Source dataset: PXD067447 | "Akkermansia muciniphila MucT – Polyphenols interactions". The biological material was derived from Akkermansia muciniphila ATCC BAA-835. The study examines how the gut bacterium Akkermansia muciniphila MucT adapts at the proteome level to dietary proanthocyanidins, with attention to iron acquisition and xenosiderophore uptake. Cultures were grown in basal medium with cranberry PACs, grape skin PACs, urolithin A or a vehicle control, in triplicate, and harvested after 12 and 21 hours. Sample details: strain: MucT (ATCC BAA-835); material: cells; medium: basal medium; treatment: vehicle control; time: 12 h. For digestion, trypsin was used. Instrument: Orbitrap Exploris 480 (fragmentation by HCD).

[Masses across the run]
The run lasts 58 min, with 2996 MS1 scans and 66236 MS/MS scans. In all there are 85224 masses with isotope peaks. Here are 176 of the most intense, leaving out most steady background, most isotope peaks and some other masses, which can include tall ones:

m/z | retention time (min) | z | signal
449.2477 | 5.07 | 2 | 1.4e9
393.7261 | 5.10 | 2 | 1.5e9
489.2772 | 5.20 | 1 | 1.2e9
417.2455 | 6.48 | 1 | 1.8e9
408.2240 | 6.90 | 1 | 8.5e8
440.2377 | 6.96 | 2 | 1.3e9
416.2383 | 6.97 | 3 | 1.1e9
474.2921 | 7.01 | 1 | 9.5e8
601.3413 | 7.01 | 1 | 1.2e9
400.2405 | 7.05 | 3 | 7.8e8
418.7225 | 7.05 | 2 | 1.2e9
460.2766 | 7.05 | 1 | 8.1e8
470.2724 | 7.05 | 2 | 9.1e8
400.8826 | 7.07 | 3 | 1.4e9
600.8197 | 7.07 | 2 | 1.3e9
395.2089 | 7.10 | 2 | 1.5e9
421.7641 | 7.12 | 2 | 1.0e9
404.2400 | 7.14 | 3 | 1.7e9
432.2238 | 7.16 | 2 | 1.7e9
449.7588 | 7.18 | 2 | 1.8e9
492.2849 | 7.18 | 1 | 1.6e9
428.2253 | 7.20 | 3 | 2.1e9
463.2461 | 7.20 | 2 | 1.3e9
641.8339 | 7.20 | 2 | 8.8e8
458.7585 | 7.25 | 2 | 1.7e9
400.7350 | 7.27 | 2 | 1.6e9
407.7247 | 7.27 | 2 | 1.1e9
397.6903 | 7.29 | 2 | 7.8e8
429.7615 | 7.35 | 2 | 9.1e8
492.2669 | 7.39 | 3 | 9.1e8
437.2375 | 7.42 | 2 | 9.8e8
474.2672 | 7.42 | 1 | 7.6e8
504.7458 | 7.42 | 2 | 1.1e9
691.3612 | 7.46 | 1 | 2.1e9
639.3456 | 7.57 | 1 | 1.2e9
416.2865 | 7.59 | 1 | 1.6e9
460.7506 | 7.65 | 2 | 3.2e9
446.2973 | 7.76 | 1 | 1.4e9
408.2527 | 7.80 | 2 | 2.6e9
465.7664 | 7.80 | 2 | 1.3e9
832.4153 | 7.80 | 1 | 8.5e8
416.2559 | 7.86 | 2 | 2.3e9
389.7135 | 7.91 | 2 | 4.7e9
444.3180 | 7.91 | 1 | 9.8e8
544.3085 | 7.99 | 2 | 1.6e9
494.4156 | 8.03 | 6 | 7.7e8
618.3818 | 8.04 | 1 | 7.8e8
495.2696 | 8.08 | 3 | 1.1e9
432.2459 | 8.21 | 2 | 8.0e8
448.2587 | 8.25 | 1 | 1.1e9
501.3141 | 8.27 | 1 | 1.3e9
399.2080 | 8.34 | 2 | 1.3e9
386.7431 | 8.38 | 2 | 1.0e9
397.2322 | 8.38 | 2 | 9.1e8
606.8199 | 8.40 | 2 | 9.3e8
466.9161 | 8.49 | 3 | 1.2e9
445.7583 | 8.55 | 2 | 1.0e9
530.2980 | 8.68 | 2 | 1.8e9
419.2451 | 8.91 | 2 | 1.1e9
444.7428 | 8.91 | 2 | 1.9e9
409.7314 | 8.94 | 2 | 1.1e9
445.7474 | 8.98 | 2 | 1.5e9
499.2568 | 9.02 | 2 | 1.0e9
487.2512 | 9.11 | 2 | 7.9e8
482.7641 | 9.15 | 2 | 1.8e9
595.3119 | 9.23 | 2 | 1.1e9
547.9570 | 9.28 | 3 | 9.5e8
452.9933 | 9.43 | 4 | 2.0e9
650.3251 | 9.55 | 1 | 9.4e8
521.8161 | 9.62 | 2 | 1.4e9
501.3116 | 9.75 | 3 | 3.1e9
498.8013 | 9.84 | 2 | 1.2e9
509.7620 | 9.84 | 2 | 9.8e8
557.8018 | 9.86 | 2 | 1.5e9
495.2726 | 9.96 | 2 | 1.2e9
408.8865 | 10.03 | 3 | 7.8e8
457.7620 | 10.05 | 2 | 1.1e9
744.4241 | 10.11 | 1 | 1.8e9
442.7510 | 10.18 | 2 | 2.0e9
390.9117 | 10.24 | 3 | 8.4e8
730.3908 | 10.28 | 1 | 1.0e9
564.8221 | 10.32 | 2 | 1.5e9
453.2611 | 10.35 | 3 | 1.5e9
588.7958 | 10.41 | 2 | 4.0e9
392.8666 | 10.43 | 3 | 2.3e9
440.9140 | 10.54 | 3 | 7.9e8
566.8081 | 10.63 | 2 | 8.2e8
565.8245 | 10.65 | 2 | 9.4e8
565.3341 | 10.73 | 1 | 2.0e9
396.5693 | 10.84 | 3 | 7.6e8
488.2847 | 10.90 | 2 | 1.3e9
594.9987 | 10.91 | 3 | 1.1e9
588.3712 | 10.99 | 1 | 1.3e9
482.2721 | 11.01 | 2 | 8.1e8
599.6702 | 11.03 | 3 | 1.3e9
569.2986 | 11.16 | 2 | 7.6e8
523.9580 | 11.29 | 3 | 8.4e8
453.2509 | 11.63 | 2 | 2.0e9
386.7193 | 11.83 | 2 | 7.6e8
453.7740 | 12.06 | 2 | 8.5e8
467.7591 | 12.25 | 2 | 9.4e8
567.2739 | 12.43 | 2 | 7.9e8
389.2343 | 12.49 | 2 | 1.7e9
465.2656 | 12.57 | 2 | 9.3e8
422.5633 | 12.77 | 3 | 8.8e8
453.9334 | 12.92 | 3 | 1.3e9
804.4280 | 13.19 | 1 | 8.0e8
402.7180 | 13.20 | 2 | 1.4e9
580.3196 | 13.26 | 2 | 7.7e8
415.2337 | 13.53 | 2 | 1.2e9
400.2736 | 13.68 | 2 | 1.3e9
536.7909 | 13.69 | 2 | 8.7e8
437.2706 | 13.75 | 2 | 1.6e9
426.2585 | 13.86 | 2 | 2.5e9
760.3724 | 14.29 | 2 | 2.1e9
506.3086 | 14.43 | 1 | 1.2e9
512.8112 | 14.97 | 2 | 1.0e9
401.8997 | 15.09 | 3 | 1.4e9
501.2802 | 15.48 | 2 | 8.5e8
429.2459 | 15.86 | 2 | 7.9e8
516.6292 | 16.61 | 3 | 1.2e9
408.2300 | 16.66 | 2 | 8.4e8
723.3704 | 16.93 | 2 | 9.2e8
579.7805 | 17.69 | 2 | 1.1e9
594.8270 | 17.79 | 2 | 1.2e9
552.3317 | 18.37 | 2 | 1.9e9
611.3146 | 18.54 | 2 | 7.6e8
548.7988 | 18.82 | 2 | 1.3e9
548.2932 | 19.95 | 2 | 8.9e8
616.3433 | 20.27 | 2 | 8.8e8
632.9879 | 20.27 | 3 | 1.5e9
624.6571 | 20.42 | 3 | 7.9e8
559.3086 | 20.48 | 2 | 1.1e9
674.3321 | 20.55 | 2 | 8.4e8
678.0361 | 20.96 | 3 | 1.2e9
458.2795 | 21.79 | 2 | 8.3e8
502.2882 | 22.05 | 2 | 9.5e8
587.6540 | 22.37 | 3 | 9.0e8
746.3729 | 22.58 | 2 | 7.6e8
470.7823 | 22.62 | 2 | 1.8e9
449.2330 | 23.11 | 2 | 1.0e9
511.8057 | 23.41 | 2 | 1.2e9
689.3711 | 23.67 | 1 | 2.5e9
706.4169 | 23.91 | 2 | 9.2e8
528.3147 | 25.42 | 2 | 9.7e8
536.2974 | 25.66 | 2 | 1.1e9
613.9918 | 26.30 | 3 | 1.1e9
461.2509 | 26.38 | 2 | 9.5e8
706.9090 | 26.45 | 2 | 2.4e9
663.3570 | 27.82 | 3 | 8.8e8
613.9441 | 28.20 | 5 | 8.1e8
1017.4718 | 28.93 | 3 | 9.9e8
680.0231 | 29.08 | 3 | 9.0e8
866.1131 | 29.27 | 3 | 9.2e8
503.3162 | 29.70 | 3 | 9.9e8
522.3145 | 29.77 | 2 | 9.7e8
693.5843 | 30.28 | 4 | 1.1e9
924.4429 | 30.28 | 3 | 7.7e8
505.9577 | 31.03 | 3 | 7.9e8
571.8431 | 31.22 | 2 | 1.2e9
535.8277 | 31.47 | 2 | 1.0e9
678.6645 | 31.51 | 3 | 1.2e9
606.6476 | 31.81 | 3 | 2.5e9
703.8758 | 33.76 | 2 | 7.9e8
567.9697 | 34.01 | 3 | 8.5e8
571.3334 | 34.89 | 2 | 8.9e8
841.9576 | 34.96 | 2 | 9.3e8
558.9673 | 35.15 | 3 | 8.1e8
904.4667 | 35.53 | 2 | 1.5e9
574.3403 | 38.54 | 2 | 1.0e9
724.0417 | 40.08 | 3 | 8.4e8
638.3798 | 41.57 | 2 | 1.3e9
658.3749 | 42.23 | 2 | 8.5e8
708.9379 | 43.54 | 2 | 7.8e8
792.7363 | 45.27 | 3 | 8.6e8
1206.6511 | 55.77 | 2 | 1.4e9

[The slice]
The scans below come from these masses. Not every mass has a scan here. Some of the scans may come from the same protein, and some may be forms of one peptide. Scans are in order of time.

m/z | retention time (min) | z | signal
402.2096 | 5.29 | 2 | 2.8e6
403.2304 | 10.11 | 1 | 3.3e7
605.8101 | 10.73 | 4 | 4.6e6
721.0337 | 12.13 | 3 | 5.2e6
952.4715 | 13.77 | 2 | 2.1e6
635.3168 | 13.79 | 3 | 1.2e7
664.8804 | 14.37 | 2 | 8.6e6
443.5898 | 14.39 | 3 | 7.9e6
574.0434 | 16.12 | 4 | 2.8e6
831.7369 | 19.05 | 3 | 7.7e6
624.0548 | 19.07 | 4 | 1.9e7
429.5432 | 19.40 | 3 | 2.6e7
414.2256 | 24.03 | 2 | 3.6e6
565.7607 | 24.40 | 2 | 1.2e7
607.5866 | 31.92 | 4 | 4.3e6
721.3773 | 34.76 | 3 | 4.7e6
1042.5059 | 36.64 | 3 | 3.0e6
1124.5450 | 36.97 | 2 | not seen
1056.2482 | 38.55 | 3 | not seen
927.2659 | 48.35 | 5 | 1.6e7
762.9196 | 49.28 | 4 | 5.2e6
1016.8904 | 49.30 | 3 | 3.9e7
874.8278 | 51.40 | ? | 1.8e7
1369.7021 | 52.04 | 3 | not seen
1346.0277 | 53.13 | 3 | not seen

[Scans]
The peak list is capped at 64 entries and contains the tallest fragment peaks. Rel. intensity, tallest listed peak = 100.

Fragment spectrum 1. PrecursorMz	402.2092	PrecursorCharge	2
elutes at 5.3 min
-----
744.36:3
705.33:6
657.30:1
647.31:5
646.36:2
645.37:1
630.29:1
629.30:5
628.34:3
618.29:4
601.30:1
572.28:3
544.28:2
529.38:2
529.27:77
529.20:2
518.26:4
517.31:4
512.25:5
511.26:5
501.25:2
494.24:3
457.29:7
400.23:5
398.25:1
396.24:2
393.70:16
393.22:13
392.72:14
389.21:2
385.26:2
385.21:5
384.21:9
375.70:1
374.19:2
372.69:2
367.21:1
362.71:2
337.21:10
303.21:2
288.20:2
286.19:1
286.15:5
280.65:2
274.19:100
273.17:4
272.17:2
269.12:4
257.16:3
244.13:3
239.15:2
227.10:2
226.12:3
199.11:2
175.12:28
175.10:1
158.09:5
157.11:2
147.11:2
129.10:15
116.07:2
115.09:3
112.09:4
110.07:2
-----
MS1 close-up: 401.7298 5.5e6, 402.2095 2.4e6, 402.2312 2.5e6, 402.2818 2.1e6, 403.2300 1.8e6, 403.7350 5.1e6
Putative peptide: REAGSAGR [near certain]
From: Serine--tRNA ligase (serS, B2UPP6)
Assignments: 112.09 = imm(R-NH3) | 157.11 = y1-H2O | 158.09 = y1-NH3 | 175.12 = y1 | 269.12 = b2-NH3 | 286.15 = b2 | 393.70 = precursor-NH3^2 | 501.25 = b5 | 518.26 = y6 | 544.28 = a6 | 572.28 = b6 | 601.30 = a7 | 629.30 = b7 | 630.29 = y7-NH3 | 647.31 = y7

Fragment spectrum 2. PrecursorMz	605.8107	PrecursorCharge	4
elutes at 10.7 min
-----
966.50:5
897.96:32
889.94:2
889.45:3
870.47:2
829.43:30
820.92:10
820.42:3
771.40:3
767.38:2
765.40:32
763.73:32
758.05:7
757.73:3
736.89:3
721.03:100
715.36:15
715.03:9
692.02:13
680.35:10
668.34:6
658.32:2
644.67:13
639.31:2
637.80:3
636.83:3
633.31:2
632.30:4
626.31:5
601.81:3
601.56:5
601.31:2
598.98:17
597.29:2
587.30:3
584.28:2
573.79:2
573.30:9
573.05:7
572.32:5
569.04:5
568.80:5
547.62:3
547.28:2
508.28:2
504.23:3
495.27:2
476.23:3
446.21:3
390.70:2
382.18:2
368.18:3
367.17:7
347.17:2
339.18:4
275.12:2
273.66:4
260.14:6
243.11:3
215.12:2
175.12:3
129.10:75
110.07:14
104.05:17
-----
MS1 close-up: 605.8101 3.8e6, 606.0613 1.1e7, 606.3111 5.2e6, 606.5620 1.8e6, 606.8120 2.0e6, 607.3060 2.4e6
Putative peptide: MKSAAHHQGLSEQQVLENRTR [near certain]
From: P-type Ca(2+) transporter (Amuc_0218, B2UMB2)
Assignments: 104.05 = imm(M) | 110.07 = imm(H) | 175.12 = y1 | 243.11 = b2-NH3 | 260.14 = b2 | 273.66 = y4^2 | 275.12 = internal HH | 347.17 = b3 | 367.17 = internal SAAH | 382.18 = b7^2 | 446.21 = b8^2 | 508.28 = y8^2 | 572.32 = y9^2 | 573.05 = y20^4 | 573.30 = y20^4 13C | 598.98 = y15^3 | 601.31 = precursor-H2O^4 | 601.56 = precursor-NH3^4 | 601.81 = precursor-NH3^4 13C | 626.31 = b6 | 636.83 = y10^2 | 639.31 = b12^2 | 644.67 = y16^3 | 658.32 = y5-NH3 | 668.34 = y17^3 | 680.35 = y11^2 | 692.02 = y18^3 | 721.03 = y19^3 | 736.89 = y12^2 | 763.73 = y20^3 | 765.40 = y13^2 | 771.40 = y6-NH3 | 820.42 = y14-H2O^2 | 820.92 = y14-NH3^2 | 829.43 = y14^2 | 870.47 = y7-NH3 | 889.45 = y15-NH3^2 | 897.96 = y15^2 | 966.50 = y16^2

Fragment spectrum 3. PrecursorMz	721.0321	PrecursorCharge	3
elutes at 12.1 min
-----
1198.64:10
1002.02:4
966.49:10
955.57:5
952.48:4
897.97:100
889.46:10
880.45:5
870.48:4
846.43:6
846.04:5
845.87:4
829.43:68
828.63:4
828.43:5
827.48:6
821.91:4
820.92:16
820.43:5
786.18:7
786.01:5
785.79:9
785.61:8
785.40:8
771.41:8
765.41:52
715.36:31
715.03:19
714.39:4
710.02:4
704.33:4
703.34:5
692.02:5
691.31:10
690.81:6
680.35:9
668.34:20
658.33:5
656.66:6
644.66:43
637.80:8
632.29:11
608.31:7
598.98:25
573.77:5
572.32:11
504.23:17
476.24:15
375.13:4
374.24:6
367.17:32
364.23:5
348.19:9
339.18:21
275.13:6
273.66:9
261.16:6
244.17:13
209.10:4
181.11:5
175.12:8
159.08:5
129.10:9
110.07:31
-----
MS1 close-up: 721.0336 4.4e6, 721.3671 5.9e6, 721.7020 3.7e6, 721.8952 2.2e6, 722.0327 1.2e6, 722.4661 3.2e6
Compared with scan 2, this peptide measures about 259.14 Da lighter. The peaks in common include scan 2's y11^2, y13^2, y14^2, y15^2, y16^2, y16^3, y17^3 and y18^3. Shifted by that mass: that scan's b6 to 367.17 (b4 here).
Putative peptide: SAAHHQGLSEQQVLENRTR [near certain]
From: P-type Ca(2+) transporter (Amuc_0218, B2UMB2)
Assignments: 110.07 = imm(H) | 159.08 = b2 | 175.12 = y1 | 181.11 = internal AH-CO | 209.10 = internal AH | 273.66 = y4^2 | 275.13 = internal HH | 339.18 = a4 | 367.17 = b4 | 476.24 = a5 | 504.23 = b5 | 572.32 = y9^2 | 573.77 = b11^2 | 632.29 = b6 | 637.80 = b12^2 | 644.66 = y16^3 | 658.33 = y5-NH3 | 668.34 = y17^3 | 680.35 = y11^2 | 692.02 = y18^3 | 715.03 = precursor-H2O^3 | 715.36 = precursor-NH3^3 | 765.41 = y13^2 | 771.41 = y6-NH3 | 820.43 = y14-H2O^2 | 820.92 = y14-NH3^2 | 829.43 = y14^2 | 870.48 = y7-NH3 | 889.46 = y15-NH3^2 | 897.97 = y15^2 | 966.49 = y16^2 | 1002.02 = y17^2

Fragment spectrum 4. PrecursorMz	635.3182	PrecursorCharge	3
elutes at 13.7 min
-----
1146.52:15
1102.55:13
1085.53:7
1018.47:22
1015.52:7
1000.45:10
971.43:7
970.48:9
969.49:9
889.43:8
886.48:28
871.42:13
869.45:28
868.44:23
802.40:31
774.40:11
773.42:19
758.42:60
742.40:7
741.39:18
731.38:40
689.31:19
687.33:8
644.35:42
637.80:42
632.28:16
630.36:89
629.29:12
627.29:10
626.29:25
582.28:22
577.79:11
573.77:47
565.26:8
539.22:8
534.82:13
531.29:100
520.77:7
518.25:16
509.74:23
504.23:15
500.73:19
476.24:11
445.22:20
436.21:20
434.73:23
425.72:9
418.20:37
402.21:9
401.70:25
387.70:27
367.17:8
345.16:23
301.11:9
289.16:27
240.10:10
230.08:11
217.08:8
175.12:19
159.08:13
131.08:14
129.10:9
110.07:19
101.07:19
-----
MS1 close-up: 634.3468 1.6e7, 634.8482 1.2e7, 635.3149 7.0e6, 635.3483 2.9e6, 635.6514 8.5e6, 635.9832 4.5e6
Compared with scan 3, the neutral mass is about 257.14 Da lighter. The peaks in common include scan 3's b2, b4, b5, b11^2, b12^2 and y1.
Putative peptide: SAAHHQGLSEQQVLENR [near certain]
From: P-type Ca(2+) transporter (Amuc_0218, B2UMB2)
Assignments: 101.07 = imm(Q) | 110.07 = imm(H) | 131.08 = a2 | 159.08 = b2 | 175.12 = y1 | 217.08 = internal SE | 289.16 = y2 | 345.16 = b7^2 | 367.17 = b4 | 401.70 = b8^2 | 418.20 = y3 | 436.21 = b9-H2O^2 | 445.22 = b9^2 | 500.73 = b10-H2O^2 | 504.23 = b5 | 509.74 = b10^2 | 531.29 = y4 | 573.77 = b11^2 | 629.29 = b12-NH3^2 | 630.36 = y5 | 637.80 = b12^2 | 687.33 = b13^2 | 689.31 = b7 | 741.39 = y6-NH3 | 758.42 = y6 | 774.40 = a8 | 802.40 = b8 | 869.45 = y7-NH3 | 871.42 = b9-H2O | 886.48 = y7 | 889.43 = b9 | 1000.45 = b10-H2O | 1015.52 = y8 | 1018.47 = b10 | 1085.53 = y9-NH3 | 1102.55 = y9 | 1146.52 = b11
Probably mixed in: DNATHSPAGPFR (2+, m/z 635.30): 230.08 = b2 | 301.11 = b3 | 539.22 = b5 | 644.35 = y6 | 731.38 = y7 | 868.44 = y8 | 969.49 = y9

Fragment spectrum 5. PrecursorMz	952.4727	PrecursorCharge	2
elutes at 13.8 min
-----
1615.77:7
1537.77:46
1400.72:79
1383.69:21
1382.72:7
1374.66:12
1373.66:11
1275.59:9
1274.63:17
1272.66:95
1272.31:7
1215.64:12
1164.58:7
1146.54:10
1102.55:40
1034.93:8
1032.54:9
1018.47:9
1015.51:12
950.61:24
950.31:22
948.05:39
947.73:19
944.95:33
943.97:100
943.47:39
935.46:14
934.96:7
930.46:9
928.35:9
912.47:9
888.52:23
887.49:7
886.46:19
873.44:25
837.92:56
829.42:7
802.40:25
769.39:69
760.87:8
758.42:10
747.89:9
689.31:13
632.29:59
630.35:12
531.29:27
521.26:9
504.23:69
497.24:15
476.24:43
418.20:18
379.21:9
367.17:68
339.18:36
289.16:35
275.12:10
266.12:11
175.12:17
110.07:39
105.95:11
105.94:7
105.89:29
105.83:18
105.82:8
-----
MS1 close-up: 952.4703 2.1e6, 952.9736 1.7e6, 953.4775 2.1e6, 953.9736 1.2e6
The same neutral mass as scan 4, at another charge and at about the same time. The peaks in common include that scan's y1, y2, y3, y4, y5, y6, y8 and y9.
Putative peptide: SAAHHQGLSEQQVLENR [near certain]
From: P-type Ca(2+) transporter (Amuc_0218, B2UMB2)
Assignments: 110.07 = imm(H) | 175.12 = y1 | 266.12 = internal HQ | 275.12 = internal HH | 289.16 = y2 | 339.18 = a4 | 367.17 = b4 | 418.20 = y3 | 476.24 = a5 | 504.23 = b5 | 531.29 = y4 | 630.35 = y5 | 632.29 = b6 | 689.31 = b7 | 758.42 = y6 | 760.87 = y13-NH3^2 | 769.39 = y13^2 | 802.40 = b8 | 837.92 = y14^2 | 873.44 = y15^2 | 943.47 = precursor-H2O^2 | 943.97 = precursor-NH3^2 | 1015.51 = y8 | 1018.47 = b10 | 1102.55 = y9 | 1146.54 = b11 | 1215.64 = y10 | 1272.66 = y11 | 1373.66 = b13 | 1374.66 = b13 13C | 1382.72 = y12-H2O | 1383.69 = y12-NH3 | 1400.72 = y12 | 1537.77 = y13 | 1615.77 = b15

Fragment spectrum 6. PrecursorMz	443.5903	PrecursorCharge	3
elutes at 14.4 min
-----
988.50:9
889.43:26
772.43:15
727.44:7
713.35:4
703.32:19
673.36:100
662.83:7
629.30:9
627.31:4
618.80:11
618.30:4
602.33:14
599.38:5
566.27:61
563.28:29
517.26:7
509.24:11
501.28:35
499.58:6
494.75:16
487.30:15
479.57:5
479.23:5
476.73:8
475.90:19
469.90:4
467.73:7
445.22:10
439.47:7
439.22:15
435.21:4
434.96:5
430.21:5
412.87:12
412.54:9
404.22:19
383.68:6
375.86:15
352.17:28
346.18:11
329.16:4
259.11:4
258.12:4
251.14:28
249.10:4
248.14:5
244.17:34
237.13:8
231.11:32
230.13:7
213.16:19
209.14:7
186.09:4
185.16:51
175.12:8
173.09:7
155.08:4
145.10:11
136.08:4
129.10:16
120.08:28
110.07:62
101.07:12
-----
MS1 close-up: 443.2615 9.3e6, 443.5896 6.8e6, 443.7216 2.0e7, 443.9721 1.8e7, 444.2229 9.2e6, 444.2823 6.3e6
Putative peptide: IKIVTGDTPGTAR [very likely]
From: P-type Ca(2+) transporter (Amuc_0218, B2UMB2)
Assignments: 175.12 = y1 | 251.14 = y5^2 | 404.22 = y4 | 479.23 = y10-NH3^2 | 501.28 = y5 | 602.33 = y6 | 727.44 = b7
Probably mixed in: QFATAQHVSVHGYNGR (4+, m/z 443.72): 346.18 = y3 | 509.24 = y4 | 566.27 = y5 | 703.32 = y6 | 889.43 = y8 | 988.50 = y9

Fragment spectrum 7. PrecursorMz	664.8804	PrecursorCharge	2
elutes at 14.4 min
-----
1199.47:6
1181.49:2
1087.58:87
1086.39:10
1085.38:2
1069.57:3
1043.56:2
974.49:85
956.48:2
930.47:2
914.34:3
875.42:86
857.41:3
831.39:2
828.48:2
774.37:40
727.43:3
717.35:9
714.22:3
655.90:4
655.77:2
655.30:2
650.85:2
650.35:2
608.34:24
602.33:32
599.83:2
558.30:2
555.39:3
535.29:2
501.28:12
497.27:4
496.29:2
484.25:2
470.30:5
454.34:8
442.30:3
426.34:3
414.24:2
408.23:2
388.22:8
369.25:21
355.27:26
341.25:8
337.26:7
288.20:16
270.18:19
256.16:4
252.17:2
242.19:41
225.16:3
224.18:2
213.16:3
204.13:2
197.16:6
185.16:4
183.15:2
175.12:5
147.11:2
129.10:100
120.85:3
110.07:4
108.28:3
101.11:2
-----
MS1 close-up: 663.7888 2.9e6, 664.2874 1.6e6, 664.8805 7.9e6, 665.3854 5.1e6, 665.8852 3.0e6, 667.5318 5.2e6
The same neutral mass as scan 6, in a different charge state and at about the same time. Shared peaks include that scan's b7, y1, y5 and y6.
Putative peptide: IKIVTGDTPGTAR [near certain]
From: P-type Ca(2+) transporter (Amuc_0218, B2UMB2)
Assignments: 101.11 = imm(K) | 175.12 = y1 | 185.16 = internal IV-CO | 213.16 = internal IV | 224.18 = b2-H2O | 225.16 = b2-NH3 | 242.19 = b2 | 337.26 = b3-H2O | 341.25 = internal KIV | 355.27 = b3 | 426.34 = a4 | 442.30 = internal KIVT | 454.34 = b4 | 484.25 = y5-NH3 | 501.28 = y5 | 535.29 = y11-H2O^2 | 555.39 = b5 | 599.83 = y12-NH3^2 | 602.33 = y6 | 608.34 = y12^2 | 717.35 = y7 | 727.43 = b7 | 774.37 = y8 | 828.48 = b8 | 857.41 = y9-H2O | 875.42 = y9 | 956.48 = y10-H2O | 974.49 = y10 | 1069.57 = y11-H2O | 1087.58 = y11

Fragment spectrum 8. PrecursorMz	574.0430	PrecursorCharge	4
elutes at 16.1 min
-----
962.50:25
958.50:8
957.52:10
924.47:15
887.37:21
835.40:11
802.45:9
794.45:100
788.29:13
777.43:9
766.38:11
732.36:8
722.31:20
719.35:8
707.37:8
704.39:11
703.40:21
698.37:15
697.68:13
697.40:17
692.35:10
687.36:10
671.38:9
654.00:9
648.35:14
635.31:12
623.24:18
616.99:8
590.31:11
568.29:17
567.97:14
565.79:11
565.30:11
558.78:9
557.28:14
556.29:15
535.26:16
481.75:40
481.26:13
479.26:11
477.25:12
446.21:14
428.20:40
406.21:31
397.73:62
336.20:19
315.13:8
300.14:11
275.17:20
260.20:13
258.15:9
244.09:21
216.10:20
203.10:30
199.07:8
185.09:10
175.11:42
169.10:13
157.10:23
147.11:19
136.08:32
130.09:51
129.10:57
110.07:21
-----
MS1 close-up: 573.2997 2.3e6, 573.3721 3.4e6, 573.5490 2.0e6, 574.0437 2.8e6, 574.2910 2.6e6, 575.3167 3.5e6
Putative peptide: TTNEAEFKKDATYPSNHVLK [very likely]
From: P-type Ca(2+) transporter (Amuc_0218, B2UMB2)
Assignments: 110.07 = imm(H) | 129.10 = y1-H2O | 130.09 = y1-NH3 | 136.08 = imm(Y) | 147.11 = y1 | 175.11 = a2 | 185.09 = b2-H2O | 203.10 = b2 | 216.10 = internal TN | 244.09 = internal NE | 260.20 = y2 | 315.13 = internal NEA | 397.73 = y7^2 | 479.26 = y8^2 | 535.26 = internal PSNHV | 556.29 = y10-H2O^2 | 565.30 = y10^2 | 648.35 = internal PSNHVL | 697.40 = y6 | 697.68 = y18^3 | 777.43 = y7-NH3 | 794.45 = y7 | 924.47 = y16^2 | 957.52 = y8

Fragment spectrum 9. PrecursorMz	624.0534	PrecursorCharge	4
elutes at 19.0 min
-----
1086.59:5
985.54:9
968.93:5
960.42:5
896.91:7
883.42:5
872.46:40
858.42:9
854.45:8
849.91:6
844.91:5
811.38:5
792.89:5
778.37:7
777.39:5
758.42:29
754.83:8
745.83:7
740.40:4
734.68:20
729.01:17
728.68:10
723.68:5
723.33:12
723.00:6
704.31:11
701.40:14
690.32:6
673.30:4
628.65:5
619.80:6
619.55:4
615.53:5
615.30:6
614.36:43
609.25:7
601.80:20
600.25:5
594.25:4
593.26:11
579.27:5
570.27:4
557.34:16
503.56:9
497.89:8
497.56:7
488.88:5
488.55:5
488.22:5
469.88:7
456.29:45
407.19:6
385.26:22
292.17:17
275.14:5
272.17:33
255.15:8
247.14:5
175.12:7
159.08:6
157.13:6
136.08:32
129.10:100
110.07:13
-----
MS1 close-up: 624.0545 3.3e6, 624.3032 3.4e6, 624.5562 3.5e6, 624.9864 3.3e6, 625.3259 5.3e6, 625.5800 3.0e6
Putative peptide: YKDADGKNQFCHTLNGSGTALPR [near certain]
From: Serine--tRNA ligase (serS, B2UPP6)
Assignments: 110.07 = imm(H) | 136.08 = imm(Y) | 159.08 = internal GT | 175.12 = y1 | 255.15 = y2-NH3 | 272.17 = y2 | 275.14 = b2-NH3 | 292.17 = b2 | 385.26 = y3 | 407.19 = b3 | 456.29 = y4 | 469.88 = b12^3 | 503.56 = b13^3 | 557.34 = y5 | 579.27 = b15^3 | 593.26 = b5 | 614.36 = y6 | 619.55 = precursor-H2O^4 | 619.80 = precursor-NH3^4 | 701.40 = y7 | 704.31 = b12^2 | 734.68 = y21^3 | 740.40 = y8-H2O | 745.83 = b13-H2O^2 | 754.83 = b13^2 | 758.42 = y8 | 777.39 = y22^3 | 778.37 = b7 | 792.89 = y15-NH3^2 | 811.38 = b14^2 | 849.91 = y16-NH3^2 | 854.45 = y9-H2O | 858.42 = y16^2 | 872.46 = y9 | 896.91 = b16^2 | 960.42 = b18-NH3^2 | 968.93 = b18^2 | 985.54 = y10 | 1086.59 = y11

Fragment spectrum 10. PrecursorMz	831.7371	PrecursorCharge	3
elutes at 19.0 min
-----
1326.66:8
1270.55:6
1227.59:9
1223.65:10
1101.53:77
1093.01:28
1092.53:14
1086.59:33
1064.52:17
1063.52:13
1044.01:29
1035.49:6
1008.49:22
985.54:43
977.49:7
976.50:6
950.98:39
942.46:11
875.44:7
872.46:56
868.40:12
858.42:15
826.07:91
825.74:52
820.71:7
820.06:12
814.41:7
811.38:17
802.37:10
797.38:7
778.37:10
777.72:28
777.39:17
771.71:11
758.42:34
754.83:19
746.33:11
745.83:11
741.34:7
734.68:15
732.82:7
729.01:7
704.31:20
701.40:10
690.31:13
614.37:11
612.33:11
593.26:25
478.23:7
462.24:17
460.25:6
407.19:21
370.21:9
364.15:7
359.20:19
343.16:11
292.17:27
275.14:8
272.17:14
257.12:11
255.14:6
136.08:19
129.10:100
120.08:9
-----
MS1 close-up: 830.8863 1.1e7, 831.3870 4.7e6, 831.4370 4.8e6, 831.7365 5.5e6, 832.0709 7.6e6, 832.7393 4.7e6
Same neutral mass as scan 9, at another charge and at about the same time. Recurring here: scan 9's y7, y8, y9, y10, y11, y16^2, y21^3 and y22^3.
Putative peptide: YKDADGKNQFCHTLNGSGTALPR [near certain]
From: Serine--tRNA ligase (serS, B2UPP6)
Assignments: 120.08 = imm(F) | 136.08 = imm(Y) | 255.14 = y2-NH3 | 272.17 = y2 | 275.14 = b2-NH3 | 292.17 = b2 | 407.19 = b3 | 478.23 = b4 | 593.26 = b5 | 612.33 = y12^2 | 614.37 = y6 | 701.40 = y7 | 704.31 = b12^2 | 734.68 = y21^3 | 745.83 = b13-H2O^2 | 746.33 = b13-NH3^2 | 754.83 = b13^2 | 758.42 = y8 | 777.39 = y22^3 | 777.72 = y22^3 13C | 778.37 = b7 | 802.37 = b14-H2O^2 | 811.38 = b14^2 | 825.74 = precursor-H2O^3 | 826.07 = precursor-NH3^3 | 858.42 = y16^2 | 868.40 = b15^2 | 872.46 = y9 | 942.46 = y18-NH3^2 | 950.98 = y18^2 | 985.54 = y10 | 1008.49 = y19^2 | 1035.49 = y20-NH3^2 | 1044.01 = y20^2 | 1086.59 = y11 | 1092.53 = y21-H2O^2 | 1093.01 = y21-NH3^2 | 1101.53 = y21^2 | 1223.65 = y12 | 1270.55 = b11 | 1326.66 = y13

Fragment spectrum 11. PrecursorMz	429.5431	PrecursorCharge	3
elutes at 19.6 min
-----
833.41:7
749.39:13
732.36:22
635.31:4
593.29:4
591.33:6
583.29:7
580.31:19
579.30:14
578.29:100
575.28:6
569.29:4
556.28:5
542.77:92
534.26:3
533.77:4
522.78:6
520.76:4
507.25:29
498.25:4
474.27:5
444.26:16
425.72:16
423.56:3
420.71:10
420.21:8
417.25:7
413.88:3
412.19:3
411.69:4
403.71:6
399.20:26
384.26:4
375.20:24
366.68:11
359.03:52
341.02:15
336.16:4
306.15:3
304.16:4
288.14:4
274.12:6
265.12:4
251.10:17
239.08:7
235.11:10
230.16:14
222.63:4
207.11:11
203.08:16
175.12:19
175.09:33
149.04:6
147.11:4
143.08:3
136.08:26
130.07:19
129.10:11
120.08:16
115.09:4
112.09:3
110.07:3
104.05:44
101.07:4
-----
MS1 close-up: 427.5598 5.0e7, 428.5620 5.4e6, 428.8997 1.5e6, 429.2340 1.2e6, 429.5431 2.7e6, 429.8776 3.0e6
Putative peptide: MAAYTPC(+71.04)FRR [likely]
From: Serine--tRNA ligase (serS, B2UPP6), if the peptide is right
Assignments: 104.05 = imm(M) | 112.09 = imm(R-NH3) | 115.09 = internal AA-CO | 120.08 = imm(F) | 136.08 = imm(Y) | 143.08 = internal AA | 175.09 = a2 | 175.12 = y1 | 203.08 = b2 | 207.11 = internal AY-CO | 235.11 = internal AY | 265.12 = internal YT | 274.12 = b3 | 306.15 = internal AAY | 336.16 = internal AYT | 366.68 = y5-NH3^2 | 375.20 = y5^2 | 425.72 = y6^2 | 498.25 = y7-H2O^2 | 507.25 = y7^2 | 533.77 = y8-H2O^2 | 534.26 = y8-NH3^2 | 542.77 = y8^2 | 569.29 = y9-H2O^2 | 575.28 = internal PC(+71.04)FR | 578.29 = y9^2 | 635.31 = y4-NH3 | 732.36 = y5-NH3 | 749.39 = y5 | 833.41 = y6-NH3

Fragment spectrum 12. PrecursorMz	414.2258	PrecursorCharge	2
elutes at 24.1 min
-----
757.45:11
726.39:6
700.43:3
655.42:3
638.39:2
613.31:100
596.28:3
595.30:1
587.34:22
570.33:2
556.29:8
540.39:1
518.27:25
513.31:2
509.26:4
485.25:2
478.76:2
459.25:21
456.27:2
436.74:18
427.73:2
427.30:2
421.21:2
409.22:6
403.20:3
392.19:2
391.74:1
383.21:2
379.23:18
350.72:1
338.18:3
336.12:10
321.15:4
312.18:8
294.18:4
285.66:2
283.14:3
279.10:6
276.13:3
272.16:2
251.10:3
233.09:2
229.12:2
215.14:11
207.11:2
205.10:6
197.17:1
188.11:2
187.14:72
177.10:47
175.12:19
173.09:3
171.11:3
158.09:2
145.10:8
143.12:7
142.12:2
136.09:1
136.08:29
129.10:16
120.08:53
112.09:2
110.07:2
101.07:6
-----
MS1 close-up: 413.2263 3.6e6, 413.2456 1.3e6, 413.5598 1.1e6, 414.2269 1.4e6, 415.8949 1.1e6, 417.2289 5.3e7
Putative peptide: TLGFAYR [near certain]
From: P-type Ca(2+) transporter (Amuc_0218, B2UMB2)
Assignments: 112.09 = imm(R-NH3) | 120.08 = imm(F) | 136.08 = imm(Y) | 143.12 = internal LG-CO | 158.09 = y1-NH3 | 171.11 = internal LG | 175.12 = y1 | 187.14 = a2 | 215.14 = b2 | 272.16 = b3 | 276.13 = internal GFA | 321.15 = y2-NH3 | 338.18 = y2 | 392.19 = y3-NH3 | 409.22 = y3 | 556.29 = y4 | 613.31 = y5 | 726.39 = y6
Probably mixed in: GFYDGLKFHR (3+, m/z 413.88): 205.10 = b2 | 312.18 = y2 | 459.25 = y3 | 587.34 = y4 | 700.43 = y5 | 757.45 = y6

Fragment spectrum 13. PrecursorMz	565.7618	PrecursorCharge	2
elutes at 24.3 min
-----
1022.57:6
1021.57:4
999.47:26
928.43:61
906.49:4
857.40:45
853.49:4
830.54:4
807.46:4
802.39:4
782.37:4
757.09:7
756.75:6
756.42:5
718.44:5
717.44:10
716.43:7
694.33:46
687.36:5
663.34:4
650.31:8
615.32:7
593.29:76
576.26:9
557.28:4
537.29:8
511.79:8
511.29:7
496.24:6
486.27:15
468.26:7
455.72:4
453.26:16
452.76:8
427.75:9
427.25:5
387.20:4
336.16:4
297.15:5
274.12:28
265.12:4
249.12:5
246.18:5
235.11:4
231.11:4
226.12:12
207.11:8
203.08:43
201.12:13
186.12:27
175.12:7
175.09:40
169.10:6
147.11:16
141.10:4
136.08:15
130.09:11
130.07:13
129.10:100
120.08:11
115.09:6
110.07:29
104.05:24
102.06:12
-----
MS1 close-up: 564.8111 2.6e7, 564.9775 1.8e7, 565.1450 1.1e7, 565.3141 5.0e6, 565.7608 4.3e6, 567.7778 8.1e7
Putative peptide: MAAYTPC(+71.04)FR [likely]
From: Serine--tRNA ligase (serS, B2UPP6), if the peptide is right
Assignments: 104.05 = imm(M) | 120.08 = imm(F) | 136.08 = imm(Y) | 175.09 = a2 | 175.12 = y1 | 203.08 = b2 | 207.11 = internal AY-CO | 235.11 = internal AY | 265.12 = internal YT | 274.12 = b3 | 297.15 = y4^2 | 336.16 = internal AYT | 455.72 = y7-H2O^2 | 496.24 = y3 | 576.26 = y4-NH3 | 593.29 = y4 | 694.33 = y5 | 857.40 = y6 | 928.43 = y7 | 999.47 = y8

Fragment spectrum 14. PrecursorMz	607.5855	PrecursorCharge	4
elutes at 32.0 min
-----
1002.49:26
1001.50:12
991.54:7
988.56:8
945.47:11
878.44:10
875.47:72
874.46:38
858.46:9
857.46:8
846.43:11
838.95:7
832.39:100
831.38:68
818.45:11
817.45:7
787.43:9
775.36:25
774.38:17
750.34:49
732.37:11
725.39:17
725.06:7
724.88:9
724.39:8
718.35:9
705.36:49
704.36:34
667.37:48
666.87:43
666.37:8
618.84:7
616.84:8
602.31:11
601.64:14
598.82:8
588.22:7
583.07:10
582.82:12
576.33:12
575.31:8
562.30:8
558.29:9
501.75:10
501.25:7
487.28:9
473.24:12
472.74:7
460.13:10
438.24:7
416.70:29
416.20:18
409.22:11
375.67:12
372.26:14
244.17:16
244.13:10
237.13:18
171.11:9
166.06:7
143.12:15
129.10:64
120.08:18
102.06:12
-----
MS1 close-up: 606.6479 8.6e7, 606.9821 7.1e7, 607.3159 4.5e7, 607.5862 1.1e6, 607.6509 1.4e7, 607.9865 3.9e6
Putative peptide: VHQFDKVELVQILKPEDSFR [very likely]
From: Serine--tRNA ligase (serS, B2UPP6)
Assignments: 102.06 = imm(E) | 120.08 = imm(F) | 237.13 = b2 | 375.67 = y6^2 | 409.22 = y3 | 582.82 = y19^4 | 583.07 = y19^4 13C | 616.84 = y10^2 | 666.37 = y11^2 | 750.34 = y6 | 787.43 = y13^2 | 878.44 = y7 | 991.54 = y8
Probably mixed in: KDIFAELGLGGDDDKPK (3+, m/z 606.65): 244.13 = b2 | 244.17 = y2 | 372.26 = y3 | 487.28 = y4 | 704.36 = b6 | 817.45 = b7 | 831.38 = y8 | 874.46 = b8 | 1001.50 = y10

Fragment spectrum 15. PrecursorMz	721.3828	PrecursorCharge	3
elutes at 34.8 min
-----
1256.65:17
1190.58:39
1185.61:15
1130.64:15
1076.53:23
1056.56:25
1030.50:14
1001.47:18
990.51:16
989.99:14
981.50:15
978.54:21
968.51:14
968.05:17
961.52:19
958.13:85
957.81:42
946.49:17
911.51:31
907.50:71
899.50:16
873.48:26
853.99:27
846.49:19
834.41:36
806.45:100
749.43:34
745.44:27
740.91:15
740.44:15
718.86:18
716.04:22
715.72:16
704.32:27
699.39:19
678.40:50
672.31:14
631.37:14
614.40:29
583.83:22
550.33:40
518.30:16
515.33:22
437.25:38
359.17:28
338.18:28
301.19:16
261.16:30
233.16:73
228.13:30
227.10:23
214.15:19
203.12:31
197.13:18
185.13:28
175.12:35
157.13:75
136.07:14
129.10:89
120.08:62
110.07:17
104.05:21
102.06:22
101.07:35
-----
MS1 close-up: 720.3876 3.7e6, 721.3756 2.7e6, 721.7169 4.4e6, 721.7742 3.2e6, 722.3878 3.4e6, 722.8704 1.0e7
Putative peptide: KFEILNQVNDDTMVQVIR [near certain]
From: P-type Ca(2+) transporter (Amuc_0218, B2UMB2)
Assignments: 101.07 = imm(Q) | 102.06 = imm(E) | 104.05 = imm(M) | 120.08 = imm(F) | 175.12 = y1 | 359.17 = internal MVQ | 437.25 = b7^2 | 515.33 = y4 | 518.30 = b4 | 614.40 = y5 | 631.37 = b5 | 745.44 = b6 | 846.49 = y7 | 873.48 = b7 | 961.52 = y8 | 1076.53 = y9 | 1190.58 = y10

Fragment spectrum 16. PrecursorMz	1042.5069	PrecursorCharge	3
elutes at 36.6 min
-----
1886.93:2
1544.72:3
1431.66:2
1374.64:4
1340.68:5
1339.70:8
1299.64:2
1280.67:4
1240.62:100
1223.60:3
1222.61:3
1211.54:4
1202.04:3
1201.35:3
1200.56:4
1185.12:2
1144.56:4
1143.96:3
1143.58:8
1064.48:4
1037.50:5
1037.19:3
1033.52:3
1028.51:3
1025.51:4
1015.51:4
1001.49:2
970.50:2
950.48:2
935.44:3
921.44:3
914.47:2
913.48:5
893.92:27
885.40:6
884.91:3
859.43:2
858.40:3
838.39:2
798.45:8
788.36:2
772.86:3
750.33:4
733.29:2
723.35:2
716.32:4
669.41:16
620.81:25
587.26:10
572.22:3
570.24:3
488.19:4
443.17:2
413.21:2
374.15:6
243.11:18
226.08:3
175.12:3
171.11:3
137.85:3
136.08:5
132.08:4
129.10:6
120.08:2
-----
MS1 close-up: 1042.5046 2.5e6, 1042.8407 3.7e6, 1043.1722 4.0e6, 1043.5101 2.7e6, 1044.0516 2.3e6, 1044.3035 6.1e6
Putative peptide: NQMNVYKADFYGLGNAVPTEDEPGNLIR [near certain]
From: P-type Ca(2+) transporter (Amuc_0218, B2UMB2)
Assignments: 120.08 = imm(F) | 136.08 = imm(Y) | 171.11 = internal GL | 175.12 = y1 | 226.08 = b2-NH3 | 243.11 = b2 | 374.15 = b3 | 443.17 = internal PTED | 488.19 = b4 | 570.24 = b5-NH3 | 572.22 = internal PTEDE | 587.26 = b5 | 620.81 = y11^2 | 669.41 = y6 | 716.32 = b12^2 | 733.29 = b6-NH3 | 750.33 = b6 | 772.86 = b13^2 | 798.45 = y7 | 858.40 = b15^2 | 884.91 = b16-H2O^2 | 885.40 = b16-NH3^2 | 893.92 = b16^2 | 913.48 = y8 | 1064.48 = b9 | 1143.58 = y10 | 1211.54 = b10 | 1222.61 = y11-H2O | 1223.60 = y11-NH3 | 1240.62 = y11 | 1339.70 = y12 | 1431.66 = b12 | 1544.72 = b13

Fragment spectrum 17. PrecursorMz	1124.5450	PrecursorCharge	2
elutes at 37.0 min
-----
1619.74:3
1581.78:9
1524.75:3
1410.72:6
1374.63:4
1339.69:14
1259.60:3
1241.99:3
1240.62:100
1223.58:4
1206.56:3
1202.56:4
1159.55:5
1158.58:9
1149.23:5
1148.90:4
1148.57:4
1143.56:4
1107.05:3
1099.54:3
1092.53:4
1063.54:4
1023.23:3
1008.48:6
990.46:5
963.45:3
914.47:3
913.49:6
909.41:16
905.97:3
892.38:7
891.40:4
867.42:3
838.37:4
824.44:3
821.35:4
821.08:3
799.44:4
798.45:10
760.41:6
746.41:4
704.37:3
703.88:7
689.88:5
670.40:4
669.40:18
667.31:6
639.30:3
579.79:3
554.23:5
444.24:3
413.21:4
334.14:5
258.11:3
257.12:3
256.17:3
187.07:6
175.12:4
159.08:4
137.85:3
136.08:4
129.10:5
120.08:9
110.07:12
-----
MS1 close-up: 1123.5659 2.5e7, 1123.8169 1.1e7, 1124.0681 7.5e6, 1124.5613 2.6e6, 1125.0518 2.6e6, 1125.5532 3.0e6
Relative to scan 16, the neutral mass is about 877.42 Da lighter. The peaks in common include scan 16's y1, y6, y7, y10, y11 and y12. Shifted by that mass: that scan's b13 to 667.31 (b6 here).
Putative peptide: ADFYGLGNAVPTEDEPGNLIR [near certain]
From: P-type Ca(2+) transporter (Amuc_0218, B2UMB2)
Assignments: 120.08 = imm(F) | 136.08 = imm(Y) | 159.08 = a2 | 175.12 = y1 | 187.07 = b2 | 334.14 = b3 | 554.23 = b5 | 667.31 = b6 | 669.40 = y6 | 798.45 = y7 | 821.35 = b8-NH3 | 838.37 = b8 | 891.40 = b9-H2O | 892.38 = b9-NH3 | 909.41 = b9 | 990.46 = b10-H2O | 1008.48 = b10 | 1143.56 = y10 | 1206.56 = b12 | 1223.58 = y11-NH3 | 1240.62 = y11 | 1339.69 = y12 | 1410.72 = y13 | 1524.75 = y14 | 1581.78 = y15

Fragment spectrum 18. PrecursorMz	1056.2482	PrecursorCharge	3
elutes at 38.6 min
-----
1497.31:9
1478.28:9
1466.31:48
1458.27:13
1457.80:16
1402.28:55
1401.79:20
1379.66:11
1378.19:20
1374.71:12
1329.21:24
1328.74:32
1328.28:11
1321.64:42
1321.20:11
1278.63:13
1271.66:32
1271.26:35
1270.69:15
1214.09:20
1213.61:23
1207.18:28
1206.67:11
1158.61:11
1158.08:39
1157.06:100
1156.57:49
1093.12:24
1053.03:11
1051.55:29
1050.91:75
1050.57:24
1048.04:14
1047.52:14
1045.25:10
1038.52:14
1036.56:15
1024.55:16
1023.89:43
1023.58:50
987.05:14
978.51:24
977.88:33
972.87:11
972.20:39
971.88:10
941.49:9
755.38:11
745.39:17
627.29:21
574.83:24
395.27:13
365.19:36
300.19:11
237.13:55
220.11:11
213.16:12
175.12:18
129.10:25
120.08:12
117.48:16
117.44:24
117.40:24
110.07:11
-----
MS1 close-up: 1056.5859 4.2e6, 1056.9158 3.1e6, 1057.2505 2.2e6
Putative peptide: VHQFDKVELVQILKPEDSFRELEVLR [very likely]
From: Serine--tRNA ligase (serS, B2UPP6)
Assignments: 110.07 = imm(H) | 120.08 = imm(F) | 175.12 = y1 | 237.13 = b2 | 365.19 = b3 | 574.83 = y9^2 | 627.29 = b5 | 745.39 = y12^2 | 755.38 = b6 | 1050.57 = precursor-NH3^3 | 1050.91 = precursor-NH3^3 13C | 1206.67 = y20^2 | 1207.18 = y20^2 13C | 1374.71 = y11-H2O | 1401.79 = y23^2 | 1402.28 = y23^2 13C

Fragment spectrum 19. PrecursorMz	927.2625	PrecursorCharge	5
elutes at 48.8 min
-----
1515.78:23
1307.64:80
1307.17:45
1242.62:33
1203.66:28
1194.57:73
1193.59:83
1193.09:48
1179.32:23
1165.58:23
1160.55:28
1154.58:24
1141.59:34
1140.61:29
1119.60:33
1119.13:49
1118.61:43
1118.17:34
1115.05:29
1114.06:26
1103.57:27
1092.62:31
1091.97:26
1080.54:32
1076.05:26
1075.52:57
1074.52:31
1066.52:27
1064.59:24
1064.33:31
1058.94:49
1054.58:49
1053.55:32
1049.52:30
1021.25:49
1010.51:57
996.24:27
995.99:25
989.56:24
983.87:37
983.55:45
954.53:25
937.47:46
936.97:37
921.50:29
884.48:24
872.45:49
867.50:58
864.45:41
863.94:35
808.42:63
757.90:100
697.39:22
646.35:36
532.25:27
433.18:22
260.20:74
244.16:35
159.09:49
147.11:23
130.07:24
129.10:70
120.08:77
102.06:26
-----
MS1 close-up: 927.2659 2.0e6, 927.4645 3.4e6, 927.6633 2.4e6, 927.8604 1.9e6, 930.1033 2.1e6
Putative peptide: EIGRQIGLWTEEDSPDRLMTGVEFEQTPDAELLDRVMDLK [very likely]
From: P-type Ca(2+) transporter (Amuc_0218, B2UMB2)
Assignments: 102.06 = a1 | 120.08 = imm(F) | 129.10 = y1-H2O | 147.11 = y1 | 159.09 = imm(W) | 260.20 = y2 | 697.39 = b6 | 757.90 = y13^2 | 808.42 = y14^2 | 863.94 = y15-NH3^2 | 864.45 = y15-NH3^2 13C | 867.50 = b8 | 872.45 = y15^2 | 936.97 = y16^2 | 937.47 = y16^2 13C | 989.56 = y8 | 1010.51 = y17^2 | 1066.52 = y18-NH3^2 | 1114.06 = b19^2 | 1193.09 = b21^2 | 1193.59 = b21^2 13C | 1194.57 = y21-H2O^2 | 1242.62 = b22^2

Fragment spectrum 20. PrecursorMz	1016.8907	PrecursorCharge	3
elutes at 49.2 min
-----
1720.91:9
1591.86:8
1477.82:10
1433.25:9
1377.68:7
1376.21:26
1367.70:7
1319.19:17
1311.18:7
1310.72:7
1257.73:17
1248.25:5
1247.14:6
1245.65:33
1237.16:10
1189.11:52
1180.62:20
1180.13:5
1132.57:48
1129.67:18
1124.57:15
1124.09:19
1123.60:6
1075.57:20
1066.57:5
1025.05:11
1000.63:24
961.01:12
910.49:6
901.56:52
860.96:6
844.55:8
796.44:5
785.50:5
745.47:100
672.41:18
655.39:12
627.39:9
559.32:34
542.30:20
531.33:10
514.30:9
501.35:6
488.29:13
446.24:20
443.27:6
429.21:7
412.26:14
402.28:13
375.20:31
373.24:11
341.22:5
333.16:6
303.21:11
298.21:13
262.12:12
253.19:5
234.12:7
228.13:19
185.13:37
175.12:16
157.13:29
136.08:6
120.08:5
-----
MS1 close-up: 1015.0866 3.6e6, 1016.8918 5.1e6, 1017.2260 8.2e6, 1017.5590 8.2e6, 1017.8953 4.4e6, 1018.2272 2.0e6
Putative peptide: ALINFLLNTQTVENGYQEVGVPFVVKR [near certain]
From: Serine--tRNA ligase (serS, B2UPP6)
Assignments: 120.08 = imm(F) | 136.08 = imm(Y) | 157.13 = a2 | 175.12 = y1 | 185.13 = b2 | 228.13 = internal IN | 234.12 = internal NF-CO | 262.12 = internal NF | 298.21 = b3 | 303.21 = y2 | 341.22 = internal LIN | 373.24 = y6^2 | 375.20 = internal INF | 402.28 = y3 | 412.26 = b4 | 443.27 = internal VPFV | 488.29 = internal LINF | 501.35 = y4 | 531.33 = a5 | 542.30 = b5-NH3 | 559.32 = b5 | 655.39 = b6-NH3 | 672.41 = b6 | 745.47 = y6 | 785.50 = b7 | 796.44 = y14^2 | 844.55 = y7 | 860.96 = y15^2 | 901.56 = y8 | 910.49 = y16^2 | 961.01 = y17^2 | 1000.63 = y9 | 1025.05 = y18^2 | 1066.57 = y19-H2O^2 | 1075.57 = y19^2 | 1124.09 = y20-NH3^2 | 1129.67 = y10 | 1132.57 = y20^2 | 1180.13 = y21-H2O^2 | 1180.62 = y21-NH3^2 | 1237.16 = y22-NH3^2 | 1257.73 = y11 | 1319.19 = y23^2 | 1376.21 = y24^2 | 1477.82 = y13 | 1591.86 = y14 | 1720.91 = y15

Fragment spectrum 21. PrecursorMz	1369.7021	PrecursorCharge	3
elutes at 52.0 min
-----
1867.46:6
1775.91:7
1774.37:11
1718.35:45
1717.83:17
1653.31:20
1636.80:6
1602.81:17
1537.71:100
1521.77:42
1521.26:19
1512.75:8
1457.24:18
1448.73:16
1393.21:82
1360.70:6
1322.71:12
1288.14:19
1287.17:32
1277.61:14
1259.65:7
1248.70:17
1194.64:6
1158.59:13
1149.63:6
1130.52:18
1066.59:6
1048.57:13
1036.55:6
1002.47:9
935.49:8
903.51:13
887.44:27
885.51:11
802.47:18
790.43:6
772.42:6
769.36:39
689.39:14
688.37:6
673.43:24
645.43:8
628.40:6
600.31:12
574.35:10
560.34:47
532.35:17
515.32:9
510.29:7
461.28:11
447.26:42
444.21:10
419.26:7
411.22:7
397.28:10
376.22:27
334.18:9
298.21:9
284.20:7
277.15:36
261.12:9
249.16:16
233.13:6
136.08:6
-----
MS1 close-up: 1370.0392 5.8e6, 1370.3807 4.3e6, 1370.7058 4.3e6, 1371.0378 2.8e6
Putative peptide: LYVALLETYQQPDGSIRIPEALVPYFGADC(+71.04)IRPEQA [likely]
From: Serine--tRNA ligase (serS, B2UPP6), if the peptide is right
Assignments: 136.08 = imm(Y) | 233.13 = internal PY-CO | 249.16 = a2 | 261.12 = internal PY | 277.15 = b2 | 284.20 = internal VAL | 298.21 = internal ALL | 334.18 = internal YVA | 376.22 = b3 | 397.28 = internal VALL | 411.22 = internal IPEA | 419.26 = a4 | 444.21 = y4 | 447.26 = b4 | 510.29 = internal PEALV | 532.35 = a5 | 560.34 = b5 | 600.31 = y5 | 645.43 = a6 | 673.43 = b6 | 769.36 = y13^2 | 802.47 = b7 | 885.51 = b8-H2O | 887.44 = y7 | 903.51 = b8 | 1002.47 = y8 | 1048.57 = b9-H2O | 1066.59 = b9 | 1130.52 = y10 | 1158.59 = y20^2 | 1194.64 = b10 | 1277.61 = y11 | 1287.17 = y23^2 | 1322.71 = b11 | 1393.21 = y25^2 | 1448.73 = y26-NH3^2 | 1457.24 = y26^2 | 1512.75 = y27-NH3^2 | 1521.26 = y27^2 | 1521.77 = y27^2 13C | 1537.71 = y13 | 1602.81 = y28^2 | 1636.80 = y14 | 1653.31 = y29^2 | 1717.83 = y30^2 | 1718.35 = y30^2 13C | 1774.37 = y31^2

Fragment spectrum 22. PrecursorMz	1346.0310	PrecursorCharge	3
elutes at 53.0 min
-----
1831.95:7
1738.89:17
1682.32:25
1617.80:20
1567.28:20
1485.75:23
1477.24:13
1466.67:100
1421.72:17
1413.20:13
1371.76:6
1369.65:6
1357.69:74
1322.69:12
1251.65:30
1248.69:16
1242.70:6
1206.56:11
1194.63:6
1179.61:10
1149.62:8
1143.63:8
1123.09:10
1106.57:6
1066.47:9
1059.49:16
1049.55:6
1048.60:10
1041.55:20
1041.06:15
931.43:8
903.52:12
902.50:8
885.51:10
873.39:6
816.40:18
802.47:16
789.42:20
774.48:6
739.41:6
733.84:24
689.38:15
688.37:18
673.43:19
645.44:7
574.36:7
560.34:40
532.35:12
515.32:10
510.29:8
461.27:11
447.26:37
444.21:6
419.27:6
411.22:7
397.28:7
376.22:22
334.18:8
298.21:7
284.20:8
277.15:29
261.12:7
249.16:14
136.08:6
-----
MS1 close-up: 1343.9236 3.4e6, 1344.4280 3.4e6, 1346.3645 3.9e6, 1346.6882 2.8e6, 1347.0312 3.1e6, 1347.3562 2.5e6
Putative peptide: LYVALLETYQQPDGSIRIPEALVPYFGADCIRPEQA [near certain]
From: Serine--tRNA ligase (serS, B2UPP6)
Assignments: 136.08 = imm(Y) | 249.16 = a2 | 261.12 = internal PY | 277.15 = b2 | 284.20 = internal VAL | 298.21 = internal ALL | 334.18 = internal YVA | 376.22 = b3 | 397.28 = internal VALL | 411.22 = internal IPEA | 419.27 = a4 | 444.21 = y4 | 447.26 = b4 | 510.29 = internal PEALV | 532.35 = a5 | 560.34 = b5 | 645.44 = a6 | 673.43 = b6 | 733.84 = y13^2 | 774.48 = a7 | 802.47 = b7 | 816.40 = y7 | 885.51 = b8-H2O | 903.52 = b8 | 931.43 = y8 | 1059.49 = y10 | 1123.09 = y20^2 | 1179.61 = b21^2 | 1194.63 = b10 | 1206.56 = y11 | 1251.65 = y23^2 | 1322.69 = b11 | 1357.69 = y25^2 | 1413.20 = y26-NH3^2 | 1421.72 = y26^2 | 1466.67 = y13 | 1477.24 = y27-NH3^2 | 1485.75 = y27^2 | 1567.28 = y28^2 | 1617.80 = y29^2 | 1682.32 = y30^2

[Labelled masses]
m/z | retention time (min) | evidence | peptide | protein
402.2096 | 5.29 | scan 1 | REAGSAGR | serS
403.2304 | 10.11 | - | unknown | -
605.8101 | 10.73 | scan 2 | MKSAAHHQGLSEQQVLENRTR | P-type Ca(2+) transporter (B2UMB2)
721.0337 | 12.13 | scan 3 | SAAHHQGLSEQQVLENRTR | P-type Ca(2+) transporter (B2UMB2)
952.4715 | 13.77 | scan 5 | SAAHHQGLSEQQVLENR | P-type Ca(2+) transporter (B2UMB2)
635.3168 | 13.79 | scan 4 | SAAHHQGLSEQQVLENR | P-type Ca(2+) transporter (B2UMB2)
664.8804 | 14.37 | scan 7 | IKIVTGDTPGTAR | P-type Ca(2+) transporter (B2UMB2)
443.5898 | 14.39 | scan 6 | IKIVTGDTPGTAR | P-type Ca(2+) transporter (B2UMB2)
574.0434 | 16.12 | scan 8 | TTNEAEFKKDATYPSNHVLK | P-type Ca(2+) transporter (B2UMB2)
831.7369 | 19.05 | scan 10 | YKDADGKNQFCHTLNGSGTALPR | serS
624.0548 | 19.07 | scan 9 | YKDADGKNQFCHTLNGSGTALPR | serS
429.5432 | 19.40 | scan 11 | MAAYTPC(+71.04)FRR (uncertain) | serS, if the peptide is right
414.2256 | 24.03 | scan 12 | TLGFAYR | P-type Ca(2+) transporter (B2UMB2)
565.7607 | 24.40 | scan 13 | MAAYTPC(+71.04)FR (uncertain) | serS, if the peptide is right
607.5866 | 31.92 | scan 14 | VHQFDKVELVQILKPEDSFR | serS
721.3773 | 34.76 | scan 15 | KFEILNQVNDDTMVQVIR | P-type Ca(2+) transporter (B2UMB2)
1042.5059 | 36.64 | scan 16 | NQMNVYKADFYGLGNAVPTEDEPGNLIR | P-type Ca(2+) transporter (B2UMB2)
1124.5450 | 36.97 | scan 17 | ADFYGLGNAVPTEDEPGNLIR | P-type Ca(2+) transporter (B2UMB2)
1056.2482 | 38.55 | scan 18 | VHQFDKVELVQILKPEDSFRELEVLR | serS
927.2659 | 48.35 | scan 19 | EIGRQIGLWTEEDSPDRLMTGVEFEQTPDAELLDRVMDLK | P-type Ca(2+) transporter (B2UMB2)
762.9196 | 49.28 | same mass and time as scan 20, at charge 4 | ALINFLLNTQTVENGYQEVGVPFVVKR | serS
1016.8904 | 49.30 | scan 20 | ALINFLLNTQTVENGYQEVGVPFVVKR | serS
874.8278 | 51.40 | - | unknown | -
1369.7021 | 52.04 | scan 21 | LYVALLETYQQPDGSIRIPEALVPYFGADC(+71.04)IRPEQA (uncertain) | serS, if the peptide is right
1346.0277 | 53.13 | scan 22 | LYVALLETYQQPDGSIRIPEALVPYFGADCIRPEQA | serS

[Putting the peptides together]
- Scans 1, 9, 10, 14, 18, 20 and 22: 6 peptides of Serine--tRNA ligase (serS, B2UPP6). These scans cover residues 176-202, 263-270, 278-303 and 368-426 of its 426 residues. Scans 11, 13 and 21 may belong here too.
- Scans 2, 3, 4, 5, 6, 7, 8, 12, 15, 16, 17 and 19: 10 peptides of P-type Ca(2+) transporter (Amuc_0218, B2UMB2). These scans cover residues 1-21, 103-120, 174-193, 346-373, 496-502 and 551-603 of its 918 residues.